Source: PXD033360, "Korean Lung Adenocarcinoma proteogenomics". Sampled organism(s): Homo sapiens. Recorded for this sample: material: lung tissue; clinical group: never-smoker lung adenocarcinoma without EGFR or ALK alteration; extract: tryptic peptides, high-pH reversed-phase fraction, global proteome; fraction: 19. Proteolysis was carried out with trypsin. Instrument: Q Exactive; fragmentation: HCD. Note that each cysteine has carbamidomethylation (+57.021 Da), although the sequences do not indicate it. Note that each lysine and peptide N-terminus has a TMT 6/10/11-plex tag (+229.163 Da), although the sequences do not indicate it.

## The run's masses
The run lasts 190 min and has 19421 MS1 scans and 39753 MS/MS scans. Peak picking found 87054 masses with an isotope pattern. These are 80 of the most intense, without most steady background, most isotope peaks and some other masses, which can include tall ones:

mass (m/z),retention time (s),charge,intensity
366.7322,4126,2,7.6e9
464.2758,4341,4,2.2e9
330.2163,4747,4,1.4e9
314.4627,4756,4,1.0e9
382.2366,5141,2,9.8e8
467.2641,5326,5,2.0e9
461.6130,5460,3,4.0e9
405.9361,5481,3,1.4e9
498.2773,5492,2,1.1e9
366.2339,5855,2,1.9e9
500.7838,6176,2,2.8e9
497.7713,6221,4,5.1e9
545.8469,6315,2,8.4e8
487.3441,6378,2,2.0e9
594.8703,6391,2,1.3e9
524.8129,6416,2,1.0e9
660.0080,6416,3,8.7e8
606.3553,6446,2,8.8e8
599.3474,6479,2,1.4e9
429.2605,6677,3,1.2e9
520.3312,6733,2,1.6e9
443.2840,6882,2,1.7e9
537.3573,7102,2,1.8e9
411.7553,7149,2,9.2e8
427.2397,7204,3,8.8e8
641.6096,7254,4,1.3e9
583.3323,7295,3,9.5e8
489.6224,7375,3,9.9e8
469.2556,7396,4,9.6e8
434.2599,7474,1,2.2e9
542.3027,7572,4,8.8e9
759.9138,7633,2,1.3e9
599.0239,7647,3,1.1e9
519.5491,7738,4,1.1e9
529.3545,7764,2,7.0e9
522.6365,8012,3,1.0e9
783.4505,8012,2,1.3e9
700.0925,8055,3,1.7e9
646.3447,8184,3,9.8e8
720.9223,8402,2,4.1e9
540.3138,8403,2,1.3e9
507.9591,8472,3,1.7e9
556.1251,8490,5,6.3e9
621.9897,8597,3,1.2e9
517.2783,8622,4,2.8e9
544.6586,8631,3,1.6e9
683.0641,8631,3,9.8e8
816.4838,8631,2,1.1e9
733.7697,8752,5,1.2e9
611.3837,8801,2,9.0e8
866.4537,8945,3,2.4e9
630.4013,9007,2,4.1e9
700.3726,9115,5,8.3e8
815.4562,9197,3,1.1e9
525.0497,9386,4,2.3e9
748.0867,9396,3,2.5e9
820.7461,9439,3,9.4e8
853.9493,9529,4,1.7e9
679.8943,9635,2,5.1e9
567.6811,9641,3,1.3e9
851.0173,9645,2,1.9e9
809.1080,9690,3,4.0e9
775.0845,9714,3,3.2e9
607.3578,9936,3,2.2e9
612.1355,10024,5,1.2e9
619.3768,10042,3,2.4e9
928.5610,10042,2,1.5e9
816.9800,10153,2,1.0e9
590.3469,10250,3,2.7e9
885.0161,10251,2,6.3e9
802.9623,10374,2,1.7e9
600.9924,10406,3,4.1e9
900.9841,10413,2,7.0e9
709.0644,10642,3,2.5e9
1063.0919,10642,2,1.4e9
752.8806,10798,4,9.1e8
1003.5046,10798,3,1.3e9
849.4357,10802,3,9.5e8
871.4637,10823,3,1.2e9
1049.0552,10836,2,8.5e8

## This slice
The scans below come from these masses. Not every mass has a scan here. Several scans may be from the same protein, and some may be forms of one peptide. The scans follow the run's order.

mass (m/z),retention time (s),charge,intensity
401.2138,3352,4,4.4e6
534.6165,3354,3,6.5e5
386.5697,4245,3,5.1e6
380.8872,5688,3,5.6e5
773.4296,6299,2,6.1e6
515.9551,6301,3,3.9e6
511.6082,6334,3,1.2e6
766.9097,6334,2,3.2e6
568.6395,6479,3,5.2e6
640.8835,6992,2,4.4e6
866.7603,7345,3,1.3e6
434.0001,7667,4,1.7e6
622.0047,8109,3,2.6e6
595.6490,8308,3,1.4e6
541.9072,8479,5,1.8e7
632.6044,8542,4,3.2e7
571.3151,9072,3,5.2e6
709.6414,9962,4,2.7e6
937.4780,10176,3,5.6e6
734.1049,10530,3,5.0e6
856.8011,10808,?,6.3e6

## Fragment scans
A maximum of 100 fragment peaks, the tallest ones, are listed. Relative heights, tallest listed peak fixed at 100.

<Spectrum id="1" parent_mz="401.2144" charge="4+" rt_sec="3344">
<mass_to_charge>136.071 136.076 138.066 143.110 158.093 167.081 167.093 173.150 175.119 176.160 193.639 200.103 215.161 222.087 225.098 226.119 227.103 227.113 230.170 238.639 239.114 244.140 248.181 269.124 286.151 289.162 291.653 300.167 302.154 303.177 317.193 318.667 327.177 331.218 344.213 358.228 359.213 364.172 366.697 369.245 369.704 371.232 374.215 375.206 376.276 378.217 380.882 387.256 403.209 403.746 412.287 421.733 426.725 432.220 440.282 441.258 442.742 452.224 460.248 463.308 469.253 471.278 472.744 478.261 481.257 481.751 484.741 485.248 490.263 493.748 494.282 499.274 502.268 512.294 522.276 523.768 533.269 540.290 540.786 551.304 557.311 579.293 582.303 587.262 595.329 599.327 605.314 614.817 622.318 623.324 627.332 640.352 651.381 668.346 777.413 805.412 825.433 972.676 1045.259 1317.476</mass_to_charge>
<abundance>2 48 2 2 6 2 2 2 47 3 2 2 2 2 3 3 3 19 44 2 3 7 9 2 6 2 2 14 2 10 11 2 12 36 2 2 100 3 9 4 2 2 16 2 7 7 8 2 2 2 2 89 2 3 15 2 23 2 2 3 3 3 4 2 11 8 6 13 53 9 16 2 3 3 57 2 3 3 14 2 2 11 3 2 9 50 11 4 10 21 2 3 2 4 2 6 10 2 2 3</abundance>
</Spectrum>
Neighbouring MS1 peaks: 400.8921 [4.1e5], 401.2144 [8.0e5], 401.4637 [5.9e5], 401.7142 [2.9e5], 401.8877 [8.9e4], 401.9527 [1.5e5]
Rank 1: EYTHSRPQAQR
Match probability: 0.99
Runners-up: none close
From: Tumor necrosis factor alpha-induced protein 8-like protein 2 (TNFAIP8L2, Q6P589)
Identified fragments: 136.076 (Y immonium); 158.093 (y1-17); 175.119 (y1); 200.103 (internal QA); 225.098 (internal HS); 226.119 (internal PQ); 230.170 (intact tag); 239.114 (internal TH); 244.140 (internal SR); 286.151 (y2-17); 291.653 (y5-17^2+); 300.167 (y5^2+); 303.177 (y2); 327.177 (y8^3+); 331.218 (a1); 359.213 (b1); 369.704 (y6-17^2+); 374.215 (y3); 378.217 (y6^2+); 421.733 (y7^2+); 469.253 (internal SRPQ); 481.257 (y8-18^2+); 481.751 (y8-17^2+); 485.248 (y4-17); 490.263 (y8^2+); 493.748 (b6-17^2+); 494.282 (a2); 522.276 (b2); 540.786 (y9^2+); 582.303 (y5-17); 595.329 (a3); 599.327 (y5); 605.314 (b3-18); 614.817 (b8^2+); 622.318 (y10^2+); 623.324 (b3); 825.433 (y7-17)

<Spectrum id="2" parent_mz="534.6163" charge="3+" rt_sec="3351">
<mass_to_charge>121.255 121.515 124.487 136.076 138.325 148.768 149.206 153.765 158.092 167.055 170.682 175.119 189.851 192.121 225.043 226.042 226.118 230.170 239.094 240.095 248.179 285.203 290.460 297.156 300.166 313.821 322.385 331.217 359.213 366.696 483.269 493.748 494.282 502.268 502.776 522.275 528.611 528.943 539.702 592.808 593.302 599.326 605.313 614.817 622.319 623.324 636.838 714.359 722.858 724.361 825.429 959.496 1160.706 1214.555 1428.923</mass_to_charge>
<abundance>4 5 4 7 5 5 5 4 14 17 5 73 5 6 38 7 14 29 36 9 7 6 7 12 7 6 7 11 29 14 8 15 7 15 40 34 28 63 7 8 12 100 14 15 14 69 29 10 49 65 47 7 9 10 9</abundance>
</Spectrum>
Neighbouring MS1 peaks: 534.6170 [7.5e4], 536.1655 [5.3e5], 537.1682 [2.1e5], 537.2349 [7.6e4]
The same neutral mass as scan 1, in a different charge state and at about the same time. Recurring here: scan 1's b1, b2, b3, b8^2+, y1, y5, y5^2+ and y10^2+.
Rank 1: EYTHSRPQAQR
Match probability: 0.99
Runners-up: none close
From: Tumor necrosis factor alpha-induced protein 8-like protein 2 (TNFAIP8L2, Q6P589)
Identified fragments: 136.076 (Y immonium); 158.092 (y1-17); 175.119 (y1); 226.118 (internal PQ); 230.170 (intact tag); 297.156 (internal PQA); 300.166 (y5^2+); 331.217 (a1); 359.213 (b1); 493.748 (b6-17^2+); 494.282 (a2); 502.268 (y4); 522.275 (b2); 528.611 (prec-18^3+); 528.943 (prec-17^3+); 599.326 (y5); 605.313 (b3-18); 614.817 (b8^2+); 622.319 (y10^2+); 623.324 (b3); 714.359 (b10^2+); 825.429 (y7-17)

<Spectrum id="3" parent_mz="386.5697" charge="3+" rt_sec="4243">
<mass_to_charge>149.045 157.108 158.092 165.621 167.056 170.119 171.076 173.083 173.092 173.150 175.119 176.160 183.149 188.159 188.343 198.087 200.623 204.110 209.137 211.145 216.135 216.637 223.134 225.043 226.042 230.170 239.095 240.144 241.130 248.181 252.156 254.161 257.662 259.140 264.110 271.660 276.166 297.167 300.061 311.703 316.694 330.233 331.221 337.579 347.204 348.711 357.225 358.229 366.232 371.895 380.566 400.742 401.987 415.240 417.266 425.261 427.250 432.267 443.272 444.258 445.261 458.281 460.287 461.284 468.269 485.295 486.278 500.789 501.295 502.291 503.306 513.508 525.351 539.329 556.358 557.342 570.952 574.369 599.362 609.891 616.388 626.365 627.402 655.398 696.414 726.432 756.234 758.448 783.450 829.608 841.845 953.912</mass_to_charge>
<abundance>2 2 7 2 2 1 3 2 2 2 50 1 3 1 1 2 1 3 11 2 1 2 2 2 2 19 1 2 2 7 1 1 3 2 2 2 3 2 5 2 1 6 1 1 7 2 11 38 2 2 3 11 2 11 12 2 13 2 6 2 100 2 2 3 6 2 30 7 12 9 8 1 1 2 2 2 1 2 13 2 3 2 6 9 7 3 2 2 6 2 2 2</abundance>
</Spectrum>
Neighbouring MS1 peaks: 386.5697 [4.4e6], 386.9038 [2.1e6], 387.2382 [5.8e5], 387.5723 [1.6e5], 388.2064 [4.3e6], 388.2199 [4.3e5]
Rank 1: QSPLATRR
Match probability: 0.99
Runners-up: none close
From: Peroxisomal membrane protein PEX14 (PEX14, O75381)
Identified fragments: 157.108 (y1-18); 158.092 (y1-17); 173.092 (internal AT); 175.119 (y1); 183.149 (internal PL-28); 211.145 (internal PL); 216.637 (y3^2+); 230.170 (intact tag); 252.156 (y4^2+); 330.233 (a1); 331.221 (y2); 348.711 (y6-17^2+); 357.225 (y6^2+); 358.229 (b1); 380.566 (prec-18^3+); 400.742 (y7^2+); 415.240 (y3-17); 417.266 (a2); 427.250 (b2-18); 432.267 (y3); 445.261 (b2); 485.295 (y4-18); 486.278 (y4-17); 503.306 (y4); 539.329 (internal PLATR); 599.362 (y5-17); 616.388 (y5); 627.402 (a4); 655.398 (b4); 696.414 (y6-17); 726.432 (b5); 783.450 (y7-17)

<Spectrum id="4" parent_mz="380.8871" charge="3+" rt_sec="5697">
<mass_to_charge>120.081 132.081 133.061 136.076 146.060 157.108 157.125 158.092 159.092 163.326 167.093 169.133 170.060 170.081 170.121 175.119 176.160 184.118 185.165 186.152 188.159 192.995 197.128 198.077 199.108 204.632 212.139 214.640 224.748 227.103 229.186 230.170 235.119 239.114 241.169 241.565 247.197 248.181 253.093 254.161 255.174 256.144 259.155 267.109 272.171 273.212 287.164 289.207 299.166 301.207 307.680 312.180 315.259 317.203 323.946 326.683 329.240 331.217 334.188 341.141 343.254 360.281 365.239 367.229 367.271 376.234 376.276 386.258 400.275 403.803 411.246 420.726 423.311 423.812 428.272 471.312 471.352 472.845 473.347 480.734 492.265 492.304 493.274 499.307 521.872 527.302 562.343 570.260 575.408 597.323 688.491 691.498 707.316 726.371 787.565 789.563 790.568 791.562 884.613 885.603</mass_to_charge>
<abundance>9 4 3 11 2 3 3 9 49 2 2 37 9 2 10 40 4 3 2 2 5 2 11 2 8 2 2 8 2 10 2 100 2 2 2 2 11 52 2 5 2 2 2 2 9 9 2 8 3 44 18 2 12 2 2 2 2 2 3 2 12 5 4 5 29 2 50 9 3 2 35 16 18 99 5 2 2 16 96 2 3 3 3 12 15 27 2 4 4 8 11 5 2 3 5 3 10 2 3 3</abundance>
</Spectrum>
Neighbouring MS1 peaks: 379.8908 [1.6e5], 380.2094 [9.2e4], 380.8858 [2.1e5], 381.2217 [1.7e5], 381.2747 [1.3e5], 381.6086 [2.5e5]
Rank 1: APEWPRR
Match probability: 0.95
Runners-up: none close
From: Glycogen [starch] synthase, muscle (GYS1, P13807)
Identified fragments: 157.108 (y1-18); 158.092 (y1-17); 159.092 (W immonium); 175.119 (y1); 214.640 (y3^2+); 230.170 (intact tag); 273.212 (a1); 299.166 (y4-17^2+); 301.207 (b1); 307.680 (y4^2+); 331.217 (y2); 411.246 (y3-17); 420.726 (y6^2+); 428.272 (y3); 499.307 (a3); 527.302 (b3); 597.323 (y4-17); 726.371 (y5-17)

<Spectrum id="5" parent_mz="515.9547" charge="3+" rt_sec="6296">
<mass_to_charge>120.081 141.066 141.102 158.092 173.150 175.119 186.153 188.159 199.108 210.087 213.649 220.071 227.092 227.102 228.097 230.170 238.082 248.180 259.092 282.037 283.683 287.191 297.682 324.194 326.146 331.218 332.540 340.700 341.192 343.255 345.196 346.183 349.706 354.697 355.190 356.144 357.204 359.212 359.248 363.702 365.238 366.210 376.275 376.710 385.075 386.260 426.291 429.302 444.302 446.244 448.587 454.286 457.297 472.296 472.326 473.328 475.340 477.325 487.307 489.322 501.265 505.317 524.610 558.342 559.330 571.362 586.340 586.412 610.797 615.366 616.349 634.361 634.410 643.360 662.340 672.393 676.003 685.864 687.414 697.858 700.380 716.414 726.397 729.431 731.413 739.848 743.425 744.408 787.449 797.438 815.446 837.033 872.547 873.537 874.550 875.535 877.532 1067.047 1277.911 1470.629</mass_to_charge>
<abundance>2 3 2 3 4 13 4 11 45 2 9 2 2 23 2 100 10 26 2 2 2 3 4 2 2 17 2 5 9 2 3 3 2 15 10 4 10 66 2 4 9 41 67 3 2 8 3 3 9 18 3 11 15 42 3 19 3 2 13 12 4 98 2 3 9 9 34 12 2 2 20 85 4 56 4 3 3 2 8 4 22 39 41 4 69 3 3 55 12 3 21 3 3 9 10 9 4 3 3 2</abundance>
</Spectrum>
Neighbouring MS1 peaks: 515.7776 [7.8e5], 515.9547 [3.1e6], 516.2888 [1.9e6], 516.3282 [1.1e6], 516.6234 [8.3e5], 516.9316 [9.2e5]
Rank 1: ELNGTAPEEK
Match probability: 0.99
Runners-up: none close
From: Phospholipase A-2-activating protein (PLAA, Q9Y263)
Identified fragments: 199.108 (internal PE-28); 227.102 (internal PE); 230.170 (intact tag); 259.092 (internal EE); 331.218 (a1); 356.144 (internal PEE); 357.204 (y4-18^2+); 359.212 (b1); 359.248 (y1-17); 366.210 (y4^2+); 376.275 (y1); 444.302 (a2); 454.286 (b2-18); 472.296 (b2); 487.307 (y2-18); 505.317 (y2); 558.342 (a3); 586.340 (b3); 615.366 (a4); 616.349 (y3-18); 634.361 (y3); 643.360 (b4); 716.414 (a5); 726.397 (b5-18); 731.413 (y4); 744.408 (b5); 787.449 (a6); 797.438 (b6-18); 815.446 (b6)

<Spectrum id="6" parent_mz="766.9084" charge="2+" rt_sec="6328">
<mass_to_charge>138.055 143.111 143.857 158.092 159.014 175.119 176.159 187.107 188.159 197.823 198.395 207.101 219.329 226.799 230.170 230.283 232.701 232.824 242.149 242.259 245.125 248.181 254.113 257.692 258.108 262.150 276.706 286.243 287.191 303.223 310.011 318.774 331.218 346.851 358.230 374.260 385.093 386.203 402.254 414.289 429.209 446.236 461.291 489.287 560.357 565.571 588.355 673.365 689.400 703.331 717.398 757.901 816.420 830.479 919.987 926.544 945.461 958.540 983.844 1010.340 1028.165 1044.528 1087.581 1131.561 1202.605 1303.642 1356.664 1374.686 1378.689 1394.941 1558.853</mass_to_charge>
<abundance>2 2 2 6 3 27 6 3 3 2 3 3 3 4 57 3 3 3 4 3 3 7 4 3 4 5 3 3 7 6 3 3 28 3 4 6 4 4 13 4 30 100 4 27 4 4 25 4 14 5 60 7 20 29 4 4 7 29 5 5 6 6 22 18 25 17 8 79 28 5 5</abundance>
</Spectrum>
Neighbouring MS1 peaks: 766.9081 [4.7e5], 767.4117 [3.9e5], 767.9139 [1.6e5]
Rank 1: TASVEIQEPSSR
Match probability: 0.99
Runners-up: none close
From: Integrin alpha-6 (ITGA6, P23229)
Identified fragments: 158.092 (y1-17); 175.119 (y1); 187.107 (internal SV); 230.170 (intact tag); 242.149 (internal IQ); 245.125 (y2-17); 258.108 (internal QE); 262.150 (y2); 303.223 (a1); 331.218 (b1); 374.260 (a2); 402.254 (b2); 429.209 (y4-17); 446.236 (y4); 461.291 (a3); 489.287 (b3); 560.357 (a4); 588.355 (b4); 689.400 (a5); 703.331 (y6); 717.398 (b5); 757.901 (prec-18^2+); 816.420 (y7); 830.479 (b6); 945.461 (y8); 958.540 (b7); 1044.528 (y9); 1087.581 (b8); 1131.561 (y10); 1202.605 (y11)

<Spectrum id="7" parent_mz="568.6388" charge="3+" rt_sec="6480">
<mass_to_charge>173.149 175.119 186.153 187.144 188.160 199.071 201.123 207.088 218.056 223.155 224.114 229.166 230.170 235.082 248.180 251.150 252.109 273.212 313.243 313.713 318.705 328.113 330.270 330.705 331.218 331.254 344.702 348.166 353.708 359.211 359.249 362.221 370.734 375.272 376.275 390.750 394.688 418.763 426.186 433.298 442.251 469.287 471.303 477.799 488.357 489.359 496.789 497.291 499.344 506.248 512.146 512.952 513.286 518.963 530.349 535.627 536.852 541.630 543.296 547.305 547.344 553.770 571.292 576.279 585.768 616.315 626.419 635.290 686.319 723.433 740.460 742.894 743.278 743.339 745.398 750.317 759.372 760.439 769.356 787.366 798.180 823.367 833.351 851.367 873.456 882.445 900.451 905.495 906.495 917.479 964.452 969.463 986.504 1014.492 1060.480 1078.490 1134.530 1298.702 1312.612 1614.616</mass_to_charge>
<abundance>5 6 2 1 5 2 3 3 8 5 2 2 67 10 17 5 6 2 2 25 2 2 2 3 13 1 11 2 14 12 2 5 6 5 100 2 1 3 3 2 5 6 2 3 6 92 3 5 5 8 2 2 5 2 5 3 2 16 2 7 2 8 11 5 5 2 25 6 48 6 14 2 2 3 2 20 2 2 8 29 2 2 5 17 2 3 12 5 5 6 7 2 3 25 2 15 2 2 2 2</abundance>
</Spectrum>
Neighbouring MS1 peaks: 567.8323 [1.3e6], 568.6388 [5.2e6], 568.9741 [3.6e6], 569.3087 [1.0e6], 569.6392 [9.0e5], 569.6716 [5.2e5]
Rank 1: EM[+15.9949]EDTLNHLK
Match probability: 0.99
Runners-up: none close
From: Insulin-like growth factor-binding protein 3 (IGFBP3, P17936)
Identified fragments: 223.155 (internal HL-28); 224.114 (internal NH-28); 230.170 (intact tag); 251.150 (internal HL); 252.109 (internal NH); 313.713 (y3^2+); 331.218 (a1); 359.211 (b1); 359.249 (y1-17); 362.221 (y4-17^2+); 370.734 (y4^2+); 376.275 (y1); 418.763 (y5-17^2+); 442.251 (b2-64); 469.287 (y6-17^2+); 477.799 (y6^2+); 489.359 (y2); 506.248 (b2); 547.305 (prec-64^3+); 571.292 (b3-64); 626.419 (y3); 635.290 (b3); 686.319 (b4-64); 723.433 (y4-17); 740.460 (y4); 750.317 (b4); 787.366 (b5-64); 823.367 (a5); 833.351 (b5-18); 851.367 (b5); 900.451 (b6-64); 964.452 (b6); 1014.492 (b7-64); 1060.480 (b7-18); 1078.490 (b7)

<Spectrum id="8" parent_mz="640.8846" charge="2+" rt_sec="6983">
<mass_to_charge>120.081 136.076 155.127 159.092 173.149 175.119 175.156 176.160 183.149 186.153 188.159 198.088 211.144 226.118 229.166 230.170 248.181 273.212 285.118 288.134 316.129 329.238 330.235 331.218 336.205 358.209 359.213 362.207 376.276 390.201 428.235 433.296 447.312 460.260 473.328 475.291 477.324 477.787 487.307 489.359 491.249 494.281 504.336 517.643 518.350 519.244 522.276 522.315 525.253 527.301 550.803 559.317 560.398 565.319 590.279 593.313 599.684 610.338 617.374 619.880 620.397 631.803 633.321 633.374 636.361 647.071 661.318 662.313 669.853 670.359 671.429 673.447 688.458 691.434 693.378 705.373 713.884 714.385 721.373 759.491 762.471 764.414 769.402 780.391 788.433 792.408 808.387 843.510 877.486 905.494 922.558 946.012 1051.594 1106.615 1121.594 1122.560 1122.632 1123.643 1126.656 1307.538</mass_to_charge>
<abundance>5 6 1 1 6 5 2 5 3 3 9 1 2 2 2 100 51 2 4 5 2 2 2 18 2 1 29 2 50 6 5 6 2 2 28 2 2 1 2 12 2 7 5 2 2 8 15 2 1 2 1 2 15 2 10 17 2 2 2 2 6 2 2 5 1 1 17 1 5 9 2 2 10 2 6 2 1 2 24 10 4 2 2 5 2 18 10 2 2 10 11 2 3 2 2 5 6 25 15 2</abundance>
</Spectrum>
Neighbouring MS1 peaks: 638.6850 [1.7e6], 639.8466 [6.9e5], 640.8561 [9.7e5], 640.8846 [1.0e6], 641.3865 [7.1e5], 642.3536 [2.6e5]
Rank 1: EYAQALK
Match probability: 0.99
Runners-up: none close
From: Sterile alpha motif domain-containing protein 9 (SAMD9, Q5K651)
Identified fragments: 136.076 (Y immonium); 230.170 (intact tag); 331.218 (a1); 359.213 (b1); 376.276 (y1); 489.359 (y2); 494.281 (a2); 522.276 (b2); 560.398 (y3); 565.319 (a3); 593.313 (b3); 671.429 (y4-17); 688.458 (y4); 693.378 (a4); 721.373 (b4); 759.491 (y5); 764.414 (a5); 792.408 (b5); 905.494 (b6); 922.558 (y6)

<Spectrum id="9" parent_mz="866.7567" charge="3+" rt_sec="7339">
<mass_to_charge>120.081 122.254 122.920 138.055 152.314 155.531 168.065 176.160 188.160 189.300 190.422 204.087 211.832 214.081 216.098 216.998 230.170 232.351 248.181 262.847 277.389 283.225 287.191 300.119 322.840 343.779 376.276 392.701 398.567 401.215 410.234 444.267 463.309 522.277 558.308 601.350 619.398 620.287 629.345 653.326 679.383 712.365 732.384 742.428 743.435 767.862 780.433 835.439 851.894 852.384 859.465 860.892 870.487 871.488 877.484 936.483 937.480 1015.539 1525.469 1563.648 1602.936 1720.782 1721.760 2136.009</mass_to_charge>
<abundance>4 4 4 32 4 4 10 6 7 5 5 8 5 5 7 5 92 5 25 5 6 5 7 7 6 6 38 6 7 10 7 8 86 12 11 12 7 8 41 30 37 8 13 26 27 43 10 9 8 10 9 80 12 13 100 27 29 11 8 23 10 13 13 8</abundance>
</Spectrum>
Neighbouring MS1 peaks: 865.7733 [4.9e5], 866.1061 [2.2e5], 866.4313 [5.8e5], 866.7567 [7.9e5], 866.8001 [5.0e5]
Rank 1: GPCTRIEFDNDADPTSESK via the M+1 peak
Match probability: 0.99
Runners-up: none close
From: Integrin alpha-6 (ITGA6, P23229)
Identified fragments: 120.081 (F immonium); 230.170 (intact tag); 287.191 (b1); 376.276 (y1); 392.701 (b5-17^2+); 401.215 (b5^2+); 463.309 (y2); 522.277 (b7^2+); 653.326 (b9^2+); 679.383 (y4); 767.862 (b11^2+); 780.433 (y5); 851.894 (b13-18^2+); 852.384 (b13-17^2+); 859.465 (y6-18); 860.892 (b13^2+); 877.484 (y6); 1720.782 (b13)

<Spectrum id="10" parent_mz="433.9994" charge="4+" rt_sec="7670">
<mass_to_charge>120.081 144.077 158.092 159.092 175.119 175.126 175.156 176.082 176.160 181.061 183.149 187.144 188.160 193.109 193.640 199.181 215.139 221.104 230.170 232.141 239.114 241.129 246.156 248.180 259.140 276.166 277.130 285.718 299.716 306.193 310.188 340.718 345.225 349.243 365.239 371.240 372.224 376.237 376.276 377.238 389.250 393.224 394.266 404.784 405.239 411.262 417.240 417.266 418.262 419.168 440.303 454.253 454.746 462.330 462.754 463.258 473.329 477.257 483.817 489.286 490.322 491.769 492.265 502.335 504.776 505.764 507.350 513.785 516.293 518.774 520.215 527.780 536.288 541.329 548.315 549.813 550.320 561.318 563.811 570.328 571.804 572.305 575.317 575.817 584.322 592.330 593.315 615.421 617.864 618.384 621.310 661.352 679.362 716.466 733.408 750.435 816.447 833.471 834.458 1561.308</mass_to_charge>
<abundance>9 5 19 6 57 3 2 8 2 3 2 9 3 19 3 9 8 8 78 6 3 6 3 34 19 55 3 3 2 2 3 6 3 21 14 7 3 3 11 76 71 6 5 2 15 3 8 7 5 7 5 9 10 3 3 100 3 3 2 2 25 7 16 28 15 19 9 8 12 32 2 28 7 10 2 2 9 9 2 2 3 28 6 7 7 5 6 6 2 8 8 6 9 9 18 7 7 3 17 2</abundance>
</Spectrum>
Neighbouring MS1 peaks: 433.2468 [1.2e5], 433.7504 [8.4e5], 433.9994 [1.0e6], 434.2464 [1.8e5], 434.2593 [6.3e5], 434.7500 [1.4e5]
Rank 1: FLQDM[+15.9949]HTLLLTR
Match probability: 0.90
Runners-up: none close
From: Sterile alpha motif domain-containing protein 9 (SAMD9, Q5K651)
Identified fragments: 120.081 (F immonium); 158.092 (y1-17); 175.119 (y1); 230.170 (intact tag); 259.140 (y2-17); 276.166 (y2); 349.243 (a1); 371.240 (y3-18); 372.224 (y3-17); 377.238 (b1); 389.250 (y3); 418.262 (y7-18^2+); 462.330 (a2); 490.322 (b2); 492.265 (y8-17^2+); 502.335 (y4); 615.421 (y5); 618.384 (b3); 716.466 (y6); 733.408 (b4); 816.447 (b5-64)

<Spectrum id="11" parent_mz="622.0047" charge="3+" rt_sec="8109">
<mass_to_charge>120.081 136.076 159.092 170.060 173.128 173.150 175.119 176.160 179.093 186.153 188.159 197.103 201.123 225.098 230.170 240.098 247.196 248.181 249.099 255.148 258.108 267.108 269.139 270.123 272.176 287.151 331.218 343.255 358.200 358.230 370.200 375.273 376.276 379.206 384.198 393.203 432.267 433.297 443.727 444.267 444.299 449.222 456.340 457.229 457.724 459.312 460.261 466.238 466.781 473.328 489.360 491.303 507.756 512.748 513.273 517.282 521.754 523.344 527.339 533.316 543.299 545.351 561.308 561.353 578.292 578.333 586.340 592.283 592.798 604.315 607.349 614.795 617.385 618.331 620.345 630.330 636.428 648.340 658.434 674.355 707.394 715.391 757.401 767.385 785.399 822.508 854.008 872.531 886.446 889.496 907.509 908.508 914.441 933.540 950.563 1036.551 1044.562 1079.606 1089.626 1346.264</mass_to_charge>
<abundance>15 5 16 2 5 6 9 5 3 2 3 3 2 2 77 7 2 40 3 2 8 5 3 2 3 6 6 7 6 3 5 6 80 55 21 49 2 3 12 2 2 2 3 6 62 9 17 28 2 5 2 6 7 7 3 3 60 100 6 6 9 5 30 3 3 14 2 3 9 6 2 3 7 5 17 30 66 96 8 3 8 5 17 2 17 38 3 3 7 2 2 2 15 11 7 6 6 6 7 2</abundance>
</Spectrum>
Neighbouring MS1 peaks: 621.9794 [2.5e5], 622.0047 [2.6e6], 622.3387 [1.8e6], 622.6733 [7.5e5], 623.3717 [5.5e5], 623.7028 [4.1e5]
Rank 1: TETSHEQWLFK
Match probability: 0.99
Runners-up: none close
From: Filamin A-interacting protein 1-like (FILIP1L, Q4L180)
Identified fragments: 120.081 (F immonium); 159.092 (W immonium); 197.103 (internal SH-28); 225.098 (internal SH); 230.170 (intact tag); 240.098 (internal EQ-18); 249.099 (internal HE-18); 258.108 (internal EQ); 267.108 (internal HE); 331.218 (b1); 376.276 (y1); 384.198 (b5-18^2+); 393.203 (b5^2+); 432.267 (a2); 457.724 (b6^2+); 460.261 (b2); 512.748 (b7-18^2+); 521.754 (b7^2+); 523.344 (y2); 533.316 (a3); 543.299 (b3-18); 561.308 (b3); 614.795 (b8^2+); 620.345 (a4); 630.330 (b4-18); 636.428 (y3); 648.340 (b4); 757.401 (a5); 785.399 (b5); 822.508 (y4); 886.446 (a6); 914.441 (b6); 933.540 (y5-17); 950.563 (y5); 1079.606 (y6)

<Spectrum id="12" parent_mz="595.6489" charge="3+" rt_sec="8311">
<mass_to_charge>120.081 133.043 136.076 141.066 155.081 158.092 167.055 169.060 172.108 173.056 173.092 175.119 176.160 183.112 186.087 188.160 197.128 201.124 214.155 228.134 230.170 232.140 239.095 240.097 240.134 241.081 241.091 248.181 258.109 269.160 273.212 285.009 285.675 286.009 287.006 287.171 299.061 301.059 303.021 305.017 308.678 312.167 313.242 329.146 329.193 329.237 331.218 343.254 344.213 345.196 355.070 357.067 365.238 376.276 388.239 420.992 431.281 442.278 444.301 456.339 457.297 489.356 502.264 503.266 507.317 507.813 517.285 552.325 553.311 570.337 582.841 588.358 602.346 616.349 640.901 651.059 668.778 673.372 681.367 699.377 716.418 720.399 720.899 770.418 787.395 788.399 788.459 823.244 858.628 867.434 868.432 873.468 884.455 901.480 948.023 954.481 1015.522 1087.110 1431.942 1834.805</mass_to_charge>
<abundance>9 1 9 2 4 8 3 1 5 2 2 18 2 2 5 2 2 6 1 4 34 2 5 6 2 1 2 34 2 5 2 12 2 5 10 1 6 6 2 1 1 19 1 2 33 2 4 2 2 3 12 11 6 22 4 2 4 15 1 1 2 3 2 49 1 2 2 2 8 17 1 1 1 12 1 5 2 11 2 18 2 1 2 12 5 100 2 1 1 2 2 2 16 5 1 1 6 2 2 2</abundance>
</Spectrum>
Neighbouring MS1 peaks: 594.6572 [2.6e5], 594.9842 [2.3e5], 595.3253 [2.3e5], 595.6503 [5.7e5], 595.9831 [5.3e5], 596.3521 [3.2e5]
Rank 1: TGDLGDINAEQLPGR
Match probability: 0.99
Runners-up: none close
From: Phospholipase A-2-activating protein (PLAA, Q9Y263)
Identified fragments: 155.081 (internal PG); 158.092 (y1-17); 173.056 (internal GD); 175.119 (y1); 186.087 (internal NA); 228.134 (internal IN); 230.170 (intact tag); 232.140 (y2); 240.097 (internal EQ-18); 258.109 (internal EQ); 285.675 (y5^2+); 312.167 (y3-17); 329.146 (internal AEQ); 329.193 (y3); 331.218 (b1); 388.239 (b2); 442.278 (y4); 503.266 (b3); 553.311 (y5-17); 570.337 (y5); 588.358 (a4); 616.349 (b4); 673.372 (b5); 681.367 (y6-18); 699.377 (y6); 770.418 (y7); 788.399 (b6); 867.434 (y8-17); 868.432 (y8-17 iso1); 884.455 (y8); 901.480 (b7); 1015.522 (b8)

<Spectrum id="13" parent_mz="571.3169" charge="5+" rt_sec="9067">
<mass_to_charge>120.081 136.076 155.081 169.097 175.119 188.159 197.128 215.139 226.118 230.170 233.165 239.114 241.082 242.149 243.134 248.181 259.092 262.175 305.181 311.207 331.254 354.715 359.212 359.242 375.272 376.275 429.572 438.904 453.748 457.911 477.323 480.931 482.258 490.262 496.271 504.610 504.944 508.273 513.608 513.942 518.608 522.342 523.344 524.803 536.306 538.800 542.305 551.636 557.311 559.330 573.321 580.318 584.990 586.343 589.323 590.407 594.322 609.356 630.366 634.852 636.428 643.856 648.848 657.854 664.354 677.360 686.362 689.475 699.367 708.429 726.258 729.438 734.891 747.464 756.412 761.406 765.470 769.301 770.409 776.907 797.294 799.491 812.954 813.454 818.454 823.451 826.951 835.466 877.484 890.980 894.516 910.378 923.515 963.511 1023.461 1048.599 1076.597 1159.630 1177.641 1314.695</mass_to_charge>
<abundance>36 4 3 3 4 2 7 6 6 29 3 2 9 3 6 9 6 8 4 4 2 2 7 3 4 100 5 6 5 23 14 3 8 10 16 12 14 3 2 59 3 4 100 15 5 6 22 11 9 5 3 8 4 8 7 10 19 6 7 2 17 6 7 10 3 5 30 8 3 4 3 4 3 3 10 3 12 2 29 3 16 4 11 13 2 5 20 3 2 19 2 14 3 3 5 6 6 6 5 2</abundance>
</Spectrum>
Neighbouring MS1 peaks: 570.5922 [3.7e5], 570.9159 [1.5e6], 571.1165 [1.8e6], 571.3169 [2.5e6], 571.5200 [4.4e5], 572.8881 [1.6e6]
Rank 1: EHLVDM[+15.9949]GITHGPAIQIEELFK via the M+1 peak
Match probability: 0.90
Runners-up: EHLVDMGITHGP[+15.9949]AIQIEELFK via the M+1 peak [0.10]
The peaks do not settle the modification site.
From: Sterile alpha motif domain-containing protein 9 (SAMD9, Q5K651)
Identified fragments for the leading candidate: 120.081 (F immonium); 226.118 (internal GPA); 230.170 (intact tag); 262.175 (y2^2+); 305.181 (b3^2+); 354.715 (b4^2+); 359.212 (b1); 376.275 (y1); 496.271 (b2); 523.344 (y2); 559.330 (y7-18^2+); 609.356 (b3); 636.428 (y3); 708.429 (b4); 747.464 (y4-18); 765.470 (y4); 823.451 (b5); 877.484 (y5-17); 894.516 (y5); 963.511 (b7-64); 1076.597 (b8-64); 1177.641 (b9-64); 1314.695 (b10-64)

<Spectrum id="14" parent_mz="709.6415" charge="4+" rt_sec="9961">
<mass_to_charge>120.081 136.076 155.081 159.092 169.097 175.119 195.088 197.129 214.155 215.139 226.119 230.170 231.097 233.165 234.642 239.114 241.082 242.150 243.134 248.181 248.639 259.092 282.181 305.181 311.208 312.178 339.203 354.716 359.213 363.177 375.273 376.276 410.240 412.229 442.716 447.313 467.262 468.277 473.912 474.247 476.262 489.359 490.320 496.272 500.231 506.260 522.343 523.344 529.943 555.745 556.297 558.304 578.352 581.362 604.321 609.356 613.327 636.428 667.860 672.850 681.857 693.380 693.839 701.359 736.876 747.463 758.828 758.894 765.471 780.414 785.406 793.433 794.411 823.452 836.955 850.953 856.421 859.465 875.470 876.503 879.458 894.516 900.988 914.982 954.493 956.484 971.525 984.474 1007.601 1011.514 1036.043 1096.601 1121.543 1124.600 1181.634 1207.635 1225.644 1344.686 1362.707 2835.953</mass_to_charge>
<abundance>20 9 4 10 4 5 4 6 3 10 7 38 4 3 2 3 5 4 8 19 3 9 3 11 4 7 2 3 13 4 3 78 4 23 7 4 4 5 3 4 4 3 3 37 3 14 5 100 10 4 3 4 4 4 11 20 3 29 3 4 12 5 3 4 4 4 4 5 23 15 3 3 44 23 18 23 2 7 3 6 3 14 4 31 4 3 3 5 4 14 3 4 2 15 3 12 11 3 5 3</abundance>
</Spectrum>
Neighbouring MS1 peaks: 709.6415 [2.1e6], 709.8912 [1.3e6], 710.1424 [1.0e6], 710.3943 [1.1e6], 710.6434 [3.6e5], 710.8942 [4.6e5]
Rank 1: EHLVDMGITHGPAIQIEELFK
Match probability: 0.99
Runners-up: none close
From: Sterile alpha motif domain-containing protein 9 (SAMD9, Q5K651)
Identified fragments: 120.081 (F immonium); 155.081 (internal GP); 169.097 (internal PA); 195.088 (internal HG); 197.129 (internal IT-18); 214.155 (internal IQ-28); 215.139 (internal IT); 226.119 (internal GPA); 230.170 (intact tag); 231.097 (internal EE-28); 239.114 (internal TH); 241.082 (internal EE-18); 242.150 (internal IQ); 243.134 (internal IE); 248.639 (b2^2+); 259.092 (internal EE); 282.181 (internal PAI); 305.181 (b3^2+); 339.203 (internal GPAI); 354.716 (b4^2+); 359.213 (b1); 363.177 (internal HGPA); 376.276 (y1); 410.240 (internal PAIQ); 412.229 (b5^2+); 468.277 (a2); 473.912 (b11^3+); 474.247 (b11^3+ iso1); 496.272 (b2); 500.231 (internal QIEE); 506.260 (b7^2+); 523.344 (y2); 529.943 (b13^3+); 581.362 (a3); 604.321 (b9-18^2+); 609.356 (b3); 613.327 (b9^2+); 636.428 (y3); 672.850 (b10-18^2+); 681.857 (b10^2+); 701.359 (b11-18^2+); 747.463 (y4-18); 758.894 (b12^2+); 765.471 (y4); 785.406 (b13-18^2+); 794.411 (b13^2+); 823.452 (b5); 850.953 (b14^2+); 876.503 (y5-18); 894.516 (y5); 914.982 (b15^2+); 954.493 (b6); 971.525 (b16^2+); 1007.601 (y6); 1011.514 (b7); 1036.043 (b17^2+); 1096.601 (a8); 1124.600 (b8); 1207.635 (b9-18); 1225.644 (b9); 1344.686 (b10-18); 1362.707 (b10)

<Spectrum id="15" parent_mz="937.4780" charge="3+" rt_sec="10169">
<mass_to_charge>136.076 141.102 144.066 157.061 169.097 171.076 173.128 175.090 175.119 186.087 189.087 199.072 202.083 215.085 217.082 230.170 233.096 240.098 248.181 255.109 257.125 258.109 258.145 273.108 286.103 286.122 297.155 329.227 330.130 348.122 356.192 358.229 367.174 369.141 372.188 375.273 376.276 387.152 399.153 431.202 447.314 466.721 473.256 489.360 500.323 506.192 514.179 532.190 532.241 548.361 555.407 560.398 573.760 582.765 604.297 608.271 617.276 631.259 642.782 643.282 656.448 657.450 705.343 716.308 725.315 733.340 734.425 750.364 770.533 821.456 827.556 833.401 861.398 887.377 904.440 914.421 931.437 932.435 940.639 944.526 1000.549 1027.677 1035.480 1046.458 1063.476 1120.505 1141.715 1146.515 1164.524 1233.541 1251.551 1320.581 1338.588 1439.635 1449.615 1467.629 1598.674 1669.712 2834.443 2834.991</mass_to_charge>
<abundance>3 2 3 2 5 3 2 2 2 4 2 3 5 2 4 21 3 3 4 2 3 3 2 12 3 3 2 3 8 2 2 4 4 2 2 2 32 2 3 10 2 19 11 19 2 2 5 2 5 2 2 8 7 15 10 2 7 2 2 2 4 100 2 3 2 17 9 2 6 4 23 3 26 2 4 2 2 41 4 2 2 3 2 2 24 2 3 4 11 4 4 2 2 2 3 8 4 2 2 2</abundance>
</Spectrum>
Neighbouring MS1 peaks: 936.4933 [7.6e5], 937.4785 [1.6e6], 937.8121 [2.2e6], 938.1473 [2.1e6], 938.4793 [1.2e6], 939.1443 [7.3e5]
Rank 1: QDMEQAMTSSEMANSLGLPALK
Match probability: 0.99
Runners-up: none close
From: ADP-ribosylation factor-like protein 1 (ARL1, P40616)
Identified fragments: 141.102 (internal PA-28); 169.097 (internal PA); 171.076 (internal TS-18); 186.087 (internal AN); 189.087 (internal TS); 199.072 (internal SE-18); 202.083 (internal NS); 215.085 (internal MT-18); 217.082 (internal SE); 230.170 (intact tag); 233.096 (internal MT); 240.098 (internal EQ-18); 258.109 (internal EQ); 258.145 (internal SLG); 329.227 (y4^2+); 348.122 (internal SEM); 358.229 (b1); 372.188 (internal NSLG); 376.276 (y1); 473.256 (b2); 489.360 (y2); 560.398 (y3); 604.297 (b3); 657.450 (y4); 705.343 (a4); 716.308 (b4-17); 733.340 (b4); 770.533 (y5); 827.556 (y6); 833.401 (a5); 861.398 (b5); 904.440 (a6); 914.421 (b6-18); 932.435 (b6); 940.639 (y7); 1027.677 (y8); 1035.480 (a7); 1046.458 (b7-17); 1063.476 (b7); 1141.715 (y9); 1146.515 (b8-18); 1164.524 (b8); 1233.541 (b9-18); 1251.551 (b9); 1320.581 (b10-18); 1338.588 (b10); 1439.635 (a11); 1449.615 (b11-18); 1467.629 (b11); 1598.674 (b12); 1669.712 (b13)

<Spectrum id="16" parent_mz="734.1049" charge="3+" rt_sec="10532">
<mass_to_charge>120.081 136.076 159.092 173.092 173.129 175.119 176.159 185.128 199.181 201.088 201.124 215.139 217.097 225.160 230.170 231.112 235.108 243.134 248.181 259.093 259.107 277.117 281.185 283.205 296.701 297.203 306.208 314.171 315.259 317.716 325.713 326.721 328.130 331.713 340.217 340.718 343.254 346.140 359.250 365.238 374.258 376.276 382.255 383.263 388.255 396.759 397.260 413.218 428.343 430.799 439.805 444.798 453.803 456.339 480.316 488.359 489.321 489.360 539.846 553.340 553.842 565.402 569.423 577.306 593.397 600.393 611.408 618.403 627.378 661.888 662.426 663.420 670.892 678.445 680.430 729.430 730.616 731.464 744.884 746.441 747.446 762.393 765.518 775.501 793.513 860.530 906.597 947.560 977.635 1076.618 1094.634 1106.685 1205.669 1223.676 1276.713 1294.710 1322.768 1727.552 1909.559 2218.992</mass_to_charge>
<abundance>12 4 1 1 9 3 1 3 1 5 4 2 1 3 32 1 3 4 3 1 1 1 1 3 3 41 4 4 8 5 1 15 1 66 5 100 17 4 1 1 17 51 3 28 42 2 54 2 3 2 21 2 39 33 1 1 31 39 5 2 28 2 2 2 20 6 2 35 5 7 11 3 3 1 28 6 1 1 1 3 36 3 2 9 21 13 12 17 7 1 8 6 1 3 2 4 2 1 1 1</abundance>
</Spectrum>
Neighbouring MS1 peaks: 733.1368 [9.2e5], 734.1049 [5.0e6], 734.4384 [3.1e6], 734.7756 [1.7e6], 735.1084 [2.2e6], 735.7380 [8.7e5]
Rank 1: IIHSLIAEFSLEELK
Match probability: 0.99
Runners-up: none close
From: Sterile alpha motif domain-containing protein 9 (SAMD9, Q5K651)
Identified fragments: 120.081 (F immonium); 173.092 (internal AE-28); 173.129 (internal SL-28); 185.128 (internal IA); 201.088 (internal AE); 201.124 (internal SL); 215.139 (internal LE-28); 217.097 (internal FS-18); 230.170 (intact tag); 235.108 (internal FS); 243.134 (internal LE); 259.093 (internal EE); 259.107 (internal EF-18); 277.117 (internal EF); 297.203 (b3^2+); 314.171 (internal IAE); 315.259 (a1); 331.713 (b4-18^2+); 340.718 (b4^2+); 343.254 (b1); 359.250 (y1-17); 376.276 (y1); 388.255 (b5-18^2+); 397.260 (b5^2+); 428.343 (a2); 444.798 (b6-18^2+); 453.803 (b6^2+); 456.339 (b2); 480.316 (b7-18^2+); 489.321 (b7^2+); 489.360 (y2); 553.842 (b8^2+); 565.402 (a3); 593.397 (b3); 600.393 (y3-18); 618.403 (y3); 627.378 (b9^2+); 661.888 (b10-18^2+); 670.892 (b10^2+); 680.430 (b4); 729.430 (y4-18); 747.446 (y4); 765.518 (a5); 775.501 (b5-18); 793.513 (b5); 860.530 (y5); 906.597 (b6); 947.560 (y6); 977.635 (b7); 1076.618 (y7-18); 1094.634 (y7); 1106.685 (b8); 1205.669 (y8-18); 1223.676 (y8); 1294.710 (y9); 1322.768 (b10-18)

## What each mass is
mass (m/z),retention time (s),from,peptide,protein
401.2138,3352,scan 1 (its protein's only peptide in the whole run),EYTHSRPQAQR,TNFAIP8L2 (rests on one peptide)
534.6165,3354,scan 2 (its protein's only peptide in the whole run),EYTHSRPQAQR,TNFAIP8L2 (rests on one peptide)
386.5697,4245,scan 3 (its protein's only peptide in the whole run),QSPLATRR,PEX14 (rests on one peptide)
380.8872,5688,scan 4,APEWPRR,GYS1
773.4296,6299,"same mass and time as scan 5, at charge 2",ELNGTAPEEK,PLAA
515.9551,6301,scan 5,ELNGTAPEEK,PLAA
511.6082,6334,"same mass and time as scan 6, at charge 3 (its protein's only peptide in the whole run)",TASVEIQEPSSR,ITGA6 (rests on one peptide)
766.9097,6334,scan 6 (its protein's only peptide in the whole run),TASVEIQEPSSR,ITGA6 (rests on one peptide)
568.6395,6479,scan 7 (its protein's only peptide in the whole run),EM[+15.9949]EDTLNHLK,IGFBP3 (rests on one peptide)
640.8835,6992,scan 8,EYAQALK,SAMD9
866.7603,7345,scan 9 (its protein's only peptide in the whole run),GPCTRIEFDNDADPTSESK via the M+1 peak,ITGA6 (rests on one peptide)
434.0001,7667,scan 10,FLQDM[+15.9949]HTLLLTR,SAMD9
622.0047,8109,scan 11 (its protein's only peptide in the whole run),TETSHEQWLFK,FILIP1L (rests on one peptide)
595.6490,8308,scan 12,TGDLGDINAEQLPGR,PLAA
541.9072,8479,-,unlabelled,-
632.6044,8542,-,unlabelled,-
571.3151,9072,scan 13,EHLVDM[+15.9949]GITHGPAIQIEELFK via the M+1 peak (site uncertain),SAMD9
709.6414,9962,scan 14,EHLVDMGITHGPAIQIEELFK,SAMD9
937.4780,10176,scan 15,QDMEQAMTSSEMANSLGLPALK,ARL1
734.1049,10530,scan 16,IIHSLIAEFSLEELK,SAMD9
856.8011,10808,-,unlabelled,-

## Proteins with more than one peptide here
- Scans 5 and 12: 2 peptides of Phospholipase A-2-activating protein (PLAA, Q9Y263). These scans cover residues 326-340 and 557-566 of its 795 residues.
- Scans 6 and 9: 2 peptides of Integrin alpha-6 (ITGA6, P23229). These scans cover residues 92-110 and 622-633 of its 1130 residues.
- Scans 8, 10, 13, 14 and 16: 4 peptides of Sterile alpha motif domain-containing protein 9 (SAMD9, Q5K651). These scans cover residues 52-72, 983-997, 1027-1038 and 1455-1461 of its 1589 residues.